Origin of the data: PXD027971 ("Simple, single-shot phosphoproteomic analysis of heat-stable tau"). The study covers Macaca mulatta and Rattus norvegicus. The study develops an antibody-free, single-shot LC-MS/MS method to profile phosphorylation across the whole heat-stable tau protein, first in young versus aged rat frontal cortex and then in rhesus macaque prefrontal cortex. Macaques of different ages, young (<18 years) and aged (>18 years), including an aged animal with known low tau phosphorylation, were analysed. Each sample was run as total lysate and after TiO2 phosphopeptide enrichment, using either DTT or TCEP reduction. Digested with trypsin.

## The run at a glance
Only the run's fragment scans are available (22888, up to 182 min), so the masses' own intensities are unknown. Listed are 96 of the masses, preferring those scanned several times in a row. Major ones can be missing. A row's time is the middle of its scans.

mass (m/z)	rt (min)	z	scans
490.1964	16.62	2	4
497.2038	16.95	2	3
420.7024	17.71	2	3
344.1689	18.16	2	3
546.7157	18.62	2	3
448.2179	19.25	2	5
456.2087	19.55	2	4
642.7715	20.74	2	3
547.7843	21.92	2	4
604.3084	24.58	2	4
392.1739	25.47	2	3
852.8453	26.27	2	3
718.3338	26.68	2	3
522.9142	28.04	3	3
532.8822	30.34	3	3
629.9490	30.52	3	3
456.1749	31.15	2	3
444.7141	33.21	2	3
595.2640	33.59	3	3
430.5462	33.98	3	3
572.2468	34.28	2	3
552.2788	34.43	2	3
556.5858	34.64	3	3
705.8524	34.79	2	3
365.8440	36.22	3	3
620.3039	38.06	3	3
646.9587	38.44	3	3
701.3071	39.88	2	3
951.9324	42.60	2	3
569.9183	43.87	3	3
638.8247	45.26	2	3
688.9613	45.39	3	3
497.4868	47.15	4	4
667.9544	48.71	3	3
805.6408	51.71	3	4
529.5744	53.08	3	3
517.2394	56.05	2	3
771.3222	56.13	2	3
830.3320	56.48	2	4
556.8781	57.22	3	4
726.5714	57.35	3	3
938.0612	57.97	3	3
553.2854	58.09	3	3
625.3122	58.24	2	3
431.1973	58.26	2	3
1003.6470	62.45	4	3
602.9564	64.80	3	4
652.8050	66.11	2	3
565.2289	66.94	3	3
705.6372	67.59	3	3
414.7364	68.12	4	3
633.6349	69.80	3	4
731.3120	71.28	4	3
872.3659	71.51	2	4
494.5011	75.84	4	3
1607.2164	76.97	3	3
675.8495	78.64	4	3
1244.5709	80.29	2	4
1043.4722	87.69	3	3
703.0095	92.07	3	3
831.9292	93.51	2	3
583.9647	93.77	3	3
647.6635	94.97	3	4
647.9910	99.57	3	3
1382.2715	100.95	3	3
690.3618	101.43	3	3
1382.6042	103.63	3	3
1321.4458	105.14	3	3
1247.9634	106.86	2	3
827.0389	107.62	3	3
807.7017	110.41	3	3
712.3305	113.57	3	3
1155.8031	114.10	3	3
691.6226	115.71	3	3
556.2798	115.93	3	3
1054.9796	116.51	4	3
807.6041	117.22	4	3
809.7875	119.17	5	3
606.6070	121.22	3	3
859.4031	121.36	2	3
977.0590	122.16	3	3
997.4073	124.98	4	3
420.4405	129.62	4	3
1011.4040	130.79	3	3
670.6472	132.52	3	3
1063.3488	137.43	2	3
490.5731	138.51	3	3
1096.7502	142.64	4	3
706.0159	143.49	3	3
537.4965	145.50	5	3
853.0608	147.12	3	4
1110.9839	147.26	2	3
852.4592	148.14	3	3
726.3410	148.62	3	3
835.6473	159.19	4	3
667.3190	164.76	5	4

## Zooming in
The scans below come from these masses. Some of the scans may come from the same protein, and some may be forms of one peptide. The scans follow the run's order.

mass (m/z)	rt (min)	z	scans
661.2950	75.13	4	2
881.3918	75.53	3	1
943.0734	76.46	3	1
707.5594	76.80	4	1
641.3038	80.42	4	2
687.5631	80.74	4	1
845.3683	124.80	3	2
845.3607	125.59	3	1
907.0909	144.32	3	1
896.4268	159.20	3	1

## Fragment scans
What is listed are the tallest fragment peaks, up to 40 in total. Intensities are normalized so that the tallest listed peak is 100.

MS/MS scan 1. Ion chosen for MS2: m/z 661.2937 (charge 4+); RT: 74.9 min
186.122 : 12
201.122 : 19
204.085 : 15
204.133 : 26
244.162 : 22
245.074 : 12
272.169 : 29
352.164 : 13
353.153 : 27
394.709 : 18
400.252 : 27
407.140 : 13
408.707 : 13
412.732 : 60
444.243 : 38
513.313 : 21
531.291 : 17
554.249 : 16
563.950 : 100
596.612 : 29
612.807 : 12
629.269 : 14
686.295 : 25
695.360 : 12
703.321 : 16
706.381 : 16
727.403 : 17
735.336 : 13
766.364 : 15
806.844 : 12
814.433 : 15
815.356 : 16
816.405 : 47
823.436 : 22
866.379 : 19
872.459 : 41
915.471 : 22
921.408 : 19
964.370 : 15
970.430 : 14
Marked peaks:
816.41,b7
400.25,y4
204.13,y2
686.30,b6-NH3
915.47,b8
921.41,y8
703.32,b6
815.36,y15-H3PO4++
735.34,y14-H3PO4++
352.16,b6++
408.71,b7++
186.12,y2-H2O
Putative peptide: SKDKEDLVC[Carbamidomethyl]SAALHS[Phospho]PQES[Phospho]PVGK
Conf.: likely
Lower-ranked matches: SKDKEDLVC[Carbamidomethyl]S[Phospho]AALHSPQES[Phospho]PVGK - unlikely
The peaks do not settle the modification site.
Protein: Reticulon-4 (Rtn4, Q9JK11, Rattus norvegicus)

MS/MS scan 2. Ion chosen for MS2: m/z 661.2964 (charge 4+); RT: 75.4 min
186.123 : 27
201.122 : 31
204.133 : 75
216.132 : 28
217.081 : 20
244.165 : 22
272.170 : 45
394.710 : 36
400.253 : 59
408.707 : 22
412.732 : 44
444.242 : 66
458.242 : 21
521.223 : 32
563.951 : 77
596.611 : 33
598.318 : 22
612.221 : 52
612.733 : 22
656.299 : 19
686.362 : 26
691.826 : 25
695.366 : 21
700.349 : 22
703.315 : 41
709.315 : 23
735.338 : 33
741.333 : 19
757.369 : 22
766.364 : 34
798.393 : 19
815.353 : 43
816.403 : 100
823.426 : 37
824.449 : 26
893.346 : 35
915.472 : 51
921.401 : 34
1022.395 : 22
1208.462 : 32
Marked peaks:
816.40,b7
204.13,y2
400.25,y4
915.47,b8
815.35,y15-H3PO4++
703.32,b6
823.43,y8-H3PO4
921.40,y8
735.34,y14-H3PO4++
216.13,b2
186.12,y2-H2O
691.83,y13-H3PO4++
408.71,b7++
598.32,y6-H3PO4
700.35,b13-H2O++
458.24,b8++
656.30,y12-H3PO4++
798.39,b7-H2O
Putative peptide: SKDKEDLVC[Carbamidomethyl]SAALHS[Phospho]PQES[Phospho]PVGK
Conf.: probable
Lower-ranked matches: none
Protein: Reticulon-4 (Rtn4, Q9JK11, Rattus norvegicus)

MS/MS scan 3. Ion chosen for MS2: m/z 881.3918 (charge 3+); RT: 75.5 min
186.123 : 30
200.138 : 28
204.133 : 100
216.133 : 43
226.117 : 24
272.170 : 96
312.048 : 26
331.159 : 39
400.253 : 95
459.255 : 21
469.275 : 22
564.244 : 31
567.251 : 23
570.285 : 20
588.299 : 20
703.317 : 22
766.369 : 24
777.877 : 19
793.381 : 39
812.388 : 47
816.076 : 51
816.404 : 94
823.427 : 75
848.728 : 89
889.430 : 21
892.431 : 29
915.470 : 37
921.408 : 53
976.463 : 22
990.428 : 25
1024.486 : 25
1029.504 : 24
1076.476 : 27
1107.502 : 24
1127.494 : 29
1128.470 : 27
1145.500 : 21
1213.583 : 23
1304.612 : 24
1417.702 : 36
The same neutral mass as scan 2, at another charge and at about the same time. Recurring here: scan 2's b2, b6, b7, b8, y2, y4 and y8.
Marked peaks:
204.13,y2
400.25,y4
816.40,b7
848.73,prec-H3PO4+++
823.43,y8-H3PO4
921.41,y8
812.39,b15-H3PO4++
216.13,b2
331.16,b3
915.47,b8
1417.70,b13
564.24,y10-H3PO4++
186.12,y2-H2O
1127.49,y10-H3PO4
990.43,y9-H3PO4
1107.50,y20-H3PO4++
1304.61,b12
226.12,internal-PQ
567.25,y5
703.32,b6
469.28,y5-H3PO4
1145.50,b10-NH3
459.26,b4
588.30,b5
570.29,b5-H2O
777.88,b14++
Putative peptide: SKDKEDLVC[Carbamidomethyl]SAALHS[Phospho]PQES[Phospho]PVGK
Conf.: confident
Lower-ranked matches: none
Protein: Reticulon-4 (Rtn4, Q9JK11, Rattus norvegicus)

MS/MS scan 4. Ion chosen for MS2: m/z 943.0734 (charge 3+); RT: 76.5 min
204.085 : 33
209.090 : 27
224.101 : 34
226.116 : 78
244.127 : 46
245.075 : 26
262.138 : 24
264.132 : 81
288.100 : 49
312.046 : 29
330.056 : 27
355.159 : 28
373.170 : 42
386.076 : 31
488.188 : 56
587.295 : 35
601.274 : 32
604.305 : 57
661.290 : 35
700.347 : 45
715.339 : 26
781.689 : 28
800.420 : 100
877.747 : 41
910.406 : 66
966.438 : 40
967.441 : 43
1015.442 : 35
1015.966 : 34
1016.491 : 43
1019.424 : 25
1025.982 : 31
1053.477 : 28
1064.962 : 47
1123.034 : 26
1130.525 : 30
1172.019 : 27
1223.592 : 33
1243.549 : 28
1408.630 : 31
Marked peaks:
800.42,y7
226.12,b2-H2O
910.41,prec-H3PO4+++
604.31,y5
1064.96,y19-H3PO4++
244.13,b2
700.35,b6
373.17,b3
1015.44,y18-H3PO4++
661.29,y11++
1223.59,y11-H3PO4
601.27,b5
1408.63,b13-H3PO4
1243.55,y22-H3PO4++
355.16,b3-H2O
245.08,internal-ED
Putative peptide: DKEDLVC[Carbamidomethyl]SAALHS[Phospho]PQES[Phospho]PVGKEDR
Conf.: likely
Lower-ranked matches: DKEDLVC[Carbamidomethyl]S[Phospho]AALHSPQES[Phospho]PVGKEDR - unlikely
The peaks do not settle the modification site.
Protein: Reticulon-4 (Rtn4, Q9JK11, Rattus norvegicus)

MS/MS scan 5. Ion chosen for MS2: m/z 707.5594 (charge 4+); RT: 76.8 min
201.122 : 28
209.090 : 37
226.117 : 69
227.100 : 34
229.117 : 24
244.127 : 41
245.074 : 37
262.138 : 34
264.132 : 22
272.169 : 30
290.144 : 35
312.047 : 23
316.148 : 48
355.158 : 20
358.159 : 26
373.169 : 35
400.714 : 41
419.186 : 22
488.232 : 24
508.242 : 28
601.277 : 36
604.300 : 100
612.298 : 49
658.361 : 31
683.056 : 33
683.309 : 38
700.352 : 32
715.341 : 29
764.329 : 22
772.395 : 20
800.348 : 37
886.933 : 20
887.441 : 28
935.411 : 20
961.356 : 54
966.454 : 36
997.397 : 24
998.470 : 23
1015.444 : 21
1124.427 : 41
Marked peaks:
604.30,y5
226.12,b2-H2O
612.30,y11-H3PO4++
244.13,b2
400.71,y7++
683.31,prec-H3PO4++++ 13C
245.07,internal-ED
601.28,b5
290.14,y2
373.17,b3
227.10,b2-NH3
683.06,prec-H3PO4++++
700.35,b6
201.12,internal-DL-CO
358.16,internal-EDL
229.12,internal-DL
764.33,y13-H3PO4++
419.19,y3
1015.44,y18-H3PO4++
355.16,b3-H2O
Putative peptide: DKEDLVC[Carbamidomethyl]SAALHS[Phospho]PQES[Phospho]PVGKEDR
Conf.: likely
Lower-ranked matches: DKEDLVC[Carbamidomethyl]S[Phospho]AALHSPQES[Phospho]PVGKEDR - unlikely
The peaks do not settle the modification site.
Protein: Reticulon-4 (Rtn4, Q9JK11, Rattus norvegicus)

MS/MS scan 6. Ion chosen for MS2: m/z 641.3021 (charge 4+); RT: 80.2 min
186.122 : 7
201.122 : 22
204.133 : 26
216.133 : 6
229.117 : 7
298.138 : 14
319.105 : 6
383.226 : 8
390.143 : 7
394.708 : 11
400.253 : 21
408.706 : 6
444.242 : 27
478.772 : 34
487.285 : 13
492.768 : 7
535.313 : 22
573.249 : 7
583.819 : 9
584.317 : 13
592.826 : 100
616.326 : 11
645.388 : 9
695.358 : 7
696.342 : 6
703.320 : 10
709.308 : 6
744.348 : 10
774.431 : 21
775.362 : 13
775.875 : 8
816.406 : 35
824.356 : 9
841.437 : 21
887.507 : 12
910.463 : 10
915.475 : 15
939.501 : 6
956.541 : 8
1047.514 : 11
Compared with scan 3, this peptide measures about 79.97 Da lighter. The peaks in common include scan 3's b2, b6, b7, b8, y2 and y4. Shifted by that mass: that scan's y5 to 487.29, y8 to 841.44.
Marked peaks:
816.41,b7
204.13,y2
400.25,y4
841.44,y8
915.48,b8
487.29,y5
1047.51,y10-H3PO4
616.33,y6
703.32,b6
744.35,y14++
910.46,y9-H3PO4
824.36,y15++
383.23,y4-NH3
186.12,y2-H2O
695.36,y14-H3PO4++
573.25,y10++
390.14,internal-C[Carbamidomethyl]SAA
319.11,internal-C[Carbamidomethyl]SA
216.13,b2
408.71,b7++
Putative peptide: SKDKEDLVC[Carbamidomethyl]SAALHS[Phospho]PQESPVGK
Conf.: confident
Lower-ranked matches: none
Protein: Reticulon-4 (Rtn4, Q9JK11, Rattus norvegicus)

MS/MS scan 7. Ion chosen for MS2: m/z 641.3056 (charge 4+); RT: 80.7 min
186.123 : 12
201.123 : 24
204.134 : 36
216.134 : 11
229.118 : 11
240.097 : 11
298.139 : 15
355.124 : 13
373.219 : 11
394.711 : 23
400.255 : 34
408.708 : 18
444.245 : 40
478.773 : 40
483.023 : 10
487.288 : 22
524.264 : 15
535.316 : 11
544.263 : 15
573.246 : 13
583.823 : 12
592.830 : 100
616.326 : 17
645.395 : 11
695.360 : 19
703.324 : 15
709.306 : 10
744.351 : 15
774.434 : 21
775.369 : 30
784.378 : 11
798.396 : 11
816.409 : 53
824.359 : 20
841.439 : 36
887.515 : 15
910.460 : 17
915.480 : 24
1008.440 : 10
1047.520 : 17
Same precursor as scan 6. Shared peaks include scan 6's y2, y4, y5, y6, y8, y10++, y14++ and y15++.
Marked peaks:
816.41,b7
841.44,y8
204.13,y2
400.26,y4
775.37,y15-H3PO4++
915.48,b8
201.12,internal-DL-CO
487.29,y5
824.36,y15++
695.36,y14-H3PO4++
408.71,b7++
1047.52,y10-H3PO4
910.46,y9-H3PO4
616.33,y6
744.35,y14++
524.26,y10-H3PO4++
703.32,b6
573.25,y10++
186.12,y2-H2O
798.40,b7-H2O
216.13,b2
229.12,internal-DL
1008.44,y9
Putative peptide: SKDKEDLVC[Carbamidomethyl]SAALHS[Phospho]PQESPVGK
Conf.: confident
Lower-ranked matches: none
Protein: Reticulon-4 (Rtn4, Q9JK11, Rattus norvegicus)

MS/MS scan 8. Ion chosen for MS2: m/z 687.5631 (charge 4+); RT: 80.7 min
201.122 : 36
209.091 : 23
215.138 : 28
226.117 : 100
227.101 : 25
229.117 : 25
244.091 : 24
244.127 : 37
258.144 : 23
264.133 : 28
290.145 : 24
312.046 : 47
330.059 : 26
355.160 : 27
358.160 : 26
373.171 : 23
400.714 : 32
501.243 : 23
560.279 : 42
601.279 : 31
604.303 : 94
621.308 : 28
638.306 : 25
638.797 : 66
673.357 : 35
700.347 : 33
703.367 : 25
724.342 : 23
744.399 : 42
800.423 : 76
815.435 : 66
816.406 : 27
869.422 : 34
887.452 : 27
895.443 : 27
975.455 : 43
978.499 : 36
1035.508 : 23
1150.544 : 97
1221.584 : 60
Marked peaks:
226.12,b2-H2O
604.30,y5
800.42,y7
975.46,y18-H3PO4++
244.13,b2
201.12,internal-DL-CO
700.35,b6
400.71,y7++
601.28,b5
621.31,y11++
895.44,y17-H3PO4++
355.16,b3-H2O
887.45,y8
816.41,y15-H3PO4++
358.16,internal-EDL
703.37,y6
229.12,internal-DL
227.10,b2-NH3
638.31,internal-PQESPV
290.15,y2
373.17,b3
724.34,y13-H3PO4++
258.14,internal-KE
Putative peptide: DKEDLVC[Carbamidomethyl]SAALHS[Phospho]PQESPVGKEDR
Conf.: probable
Lower-ranked matches: none
Protein: Reticulon-4 (Rtn4, Q9JK11, Rattus norvegicus)

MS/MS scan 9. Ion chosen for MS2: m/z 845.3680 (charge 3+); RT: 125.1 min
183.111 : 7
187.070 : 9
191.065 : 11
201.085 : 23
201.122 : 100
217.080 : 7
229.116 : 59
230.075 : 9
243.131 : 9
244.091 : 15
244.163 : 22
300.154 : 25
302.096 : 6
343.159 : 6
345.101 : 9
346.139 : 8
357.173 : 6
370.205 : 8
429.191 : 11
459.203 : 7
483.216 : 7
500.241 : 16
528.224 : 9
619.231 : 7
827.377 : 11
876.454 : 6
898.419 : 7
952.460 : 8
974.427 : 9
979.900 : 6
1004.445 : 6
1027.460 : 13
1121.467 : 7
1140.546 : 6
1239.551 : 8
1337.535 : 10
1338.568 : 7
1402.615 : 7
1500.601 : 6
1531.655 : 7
Marked peaks:
201.12,a2
229.12,b2
300.15,b3
201.09,internal-AE
244.16,y2
429.19,b4
1337.54,y12
243.13,internal-EL
974.43,y9
370.21,y4-H3PO4
1239.55,y12-H3PO4
459.20,y8++
1121.47,y10
1402.62,y13-H3PO4
1531.66,y14-H3PO4
217.08,internal-SE
1500.60,y13
876.45,y9-H3PO4
979.90,y17++
1004.45,y18-H3PO4++
Putative peptide: DLAEFSELEYSEM[Oxidation]GSSFKGS[Phospho]PK
Conf.: probable
Lower-ranked matches: none
Protein: Reticulon-4 (Rtn4, Q9JK11, Rattus norvegicus)

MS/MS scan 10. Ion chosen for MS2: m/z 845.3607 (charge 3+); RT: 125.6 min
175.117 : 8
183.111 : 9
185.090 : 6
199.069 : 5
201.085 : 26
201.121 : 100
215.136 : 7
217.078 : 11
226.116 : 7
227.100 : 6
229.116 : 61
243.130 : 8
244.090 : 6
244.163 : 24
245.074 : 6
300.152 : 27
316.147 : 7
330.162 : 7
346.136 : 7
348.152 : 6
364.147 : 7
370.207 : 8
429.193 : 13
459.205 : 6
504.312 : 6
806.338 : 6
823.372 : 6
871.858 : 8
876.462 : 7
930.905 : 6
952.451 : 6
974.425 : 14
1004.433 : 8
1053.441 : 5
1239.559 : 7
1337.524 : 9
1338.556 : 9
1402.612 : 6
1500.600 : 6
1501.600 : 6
The same precursor as scan 9. Recurring here: scan 9's b2, b3, b4, y2, y8++, y9, y12 and y13.
Marked peaks:
201.12,a2
229.12,b2
300.15,b3
201.09,internal-AE
244.16,y2
974.43,y9
429.19,b4
217.08,internal-SE
1337.52,y12
370.21,y4-H3PO4
243.13,internal-EL
1004.43,y18-H3PO4++
871.86,y15++
330.16,internal-SEL
1239.56,y12-H3PO4
215.14,internal-EL-CO
346.14,internal-EFS-H2O
364.15,internal-EFS
348.15,internal-AEF
930.91,y17-H3PO4++
1501.60,y13 13C
1500.60,y13
459.21,y8++
1402.61,y13-H3PO4
199.07,internal-SE-H2O
Putative peptide: DLAEFSELEYSEM[Oxidation]GSSFKGS[Phospho]PK
Conf.: probable
Lower-ranked matches: none
Protein: Reticulon-4 (Rtn4, Q9JK11, Rattus norvegicus)

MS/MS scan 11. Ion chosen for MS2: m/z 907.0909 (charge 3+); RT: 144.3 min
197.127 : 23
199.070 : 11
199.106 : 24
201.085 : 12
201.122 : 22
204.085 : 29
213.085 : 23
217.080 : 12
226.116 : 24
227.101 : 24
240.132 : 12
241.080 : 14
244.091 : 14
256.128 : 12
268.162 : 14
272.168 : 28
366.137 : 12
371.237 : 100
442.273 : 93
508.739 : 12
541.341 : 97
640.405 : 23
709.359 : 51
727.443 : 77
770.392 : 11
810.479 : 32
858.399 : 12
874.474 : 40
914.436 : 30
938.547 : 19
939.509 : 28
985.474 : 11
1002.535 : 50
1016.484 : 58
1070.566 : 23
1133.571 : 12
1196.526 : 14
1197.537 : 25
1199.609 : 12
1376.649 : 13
Marked peaks:
371.24,y3
541.34,y5
442.27,y4
727.44,y7
1002.54,y9
874.47,y8
810.48,y8-CH4SO
199.11,internal-PE-CO
227.10,internal-PE
640.41,y6
197.13,internal-PV
244.09,internal-NE
268.16,b3-H3PO4
1196.53,b10
1376.65,y12
1133.57,y10
366.14,b3
985.47,b9-H3PO4
Putative peptide: VVS[Phospho]PEKTM[Oxidation]DIFNEMQM[Oxidation]SVVAPVR
Conf.: confident
Lower-ranked matches: none
Protein: Reticulon-4 (Rtn4, Q9JK11, Rattus norvegicus)

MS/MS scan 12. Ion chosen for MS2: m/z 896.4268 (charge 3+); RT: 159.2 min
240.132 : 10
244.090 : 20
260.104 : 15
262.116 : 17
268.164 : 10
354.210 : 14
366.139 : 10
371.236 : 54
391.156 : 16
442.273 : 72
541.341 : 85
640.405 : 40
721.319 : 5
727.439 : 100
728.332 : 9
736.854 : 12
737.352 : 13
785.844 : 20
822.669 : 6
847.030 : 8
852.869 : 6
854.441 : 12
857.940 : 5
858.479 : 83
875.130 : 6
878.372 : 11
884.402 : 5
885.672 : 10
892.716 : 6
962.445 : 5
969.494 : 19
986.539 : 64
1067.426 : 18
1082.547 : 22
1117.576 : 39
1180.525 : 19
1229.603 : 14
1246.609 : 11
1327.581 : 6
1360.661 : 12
Against scan 11, the neutral mass is about 31.99 Da lighter. The peaks in common include that scan's b3, y3, y4, y5, y6 and y7.
Marked peaks:
727.44,y7
541.34,y5
858.48,y8
442.27,y4
986.54,y9
371.24,y3
640.41,y6
1117.58,y10
1082.55,b10-H3PO4
785.84,b13++
244.09,internal-NE
1180.53,b10
262.12,internal-FN
391.16,internal-FNE
260.10,internal-MQ
354.21,y3-NH3
1229.60,b11-H3PO4
737.35,b13-H3PO4++ 13C
736.85,b13-H3PO4++
1360.66,y12
854.44,b8-H3PO4
1246.61,y11
366.14,b3
268.16,b3-H3PO4
1327.58,b11
721.32,b12++
Putative peptide: VVS[Phospho]PEKTMDIFNEMQMSVVAPVR
Conf.: confident
Lower-ranked matches: none
Protein: Reticulon-4 (Rtn4, Q9JK11, Rattus norvegicus)

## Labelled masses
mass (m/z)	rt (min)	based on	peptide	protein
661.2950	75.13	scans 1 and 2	SKDKEDLVC[Carbamidomethyl]SAALHS[Phospho]PQES[Phospho]PVGK	Rtn4
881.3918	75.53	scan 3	SKDKEDLVC[Carbamidomethyl]SAALHS[Phospho]PQES[Phospho]PVGK	Rtn4
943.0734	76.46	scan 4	DKEDLVC[Carbamidomethyl]SAALHS[Phospho]PQES[Phospho]PVGKEDR (site uncertain)	Rtn4
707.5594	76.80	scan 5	DKEDLVC[Carbamidomethyl]SAALHS[Phospho]PQES[Phospho]PVGKEDR (site uncertain)	Rtn4
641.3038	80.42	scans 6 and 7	SKDKEDLVC[Carbamidomethyl]SAALHS[Phospho]PQESPVGK	Rtn4
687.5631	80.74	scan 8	DKEDLVC[Carbamidomethyl]SAALHS[Phospho]PQESPVGKEDR	Rtn4
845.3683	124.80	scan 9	DLAEFSELEYSEM[Oxidation]GSSFKGS[Phospho]PK	Rtn4
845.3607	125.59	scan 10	DLAEFSELEYSEM[Oxidation]GSSFKGS[Phospho]PK	Rtn4
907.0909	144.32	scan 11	VVS[Phospho]PEKTM[Oxidation]DIFNEMQM[Oxidation]SVVAPVR	Rtn4
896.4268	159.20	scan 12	VVS[Phospho]PEKTMDIFNEMQMSVVAPVR	Rtn4

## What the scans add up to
- Scans 1, 2, 3, 4, 5, 6, 7, 8, 9, 10, 11 and 12: 4 peptides of Reticulon-4 (Rtn4, Q9JK11, Rattus norvegicus). These scans cover residues 276-297 and 315-363 of its 1163 residues.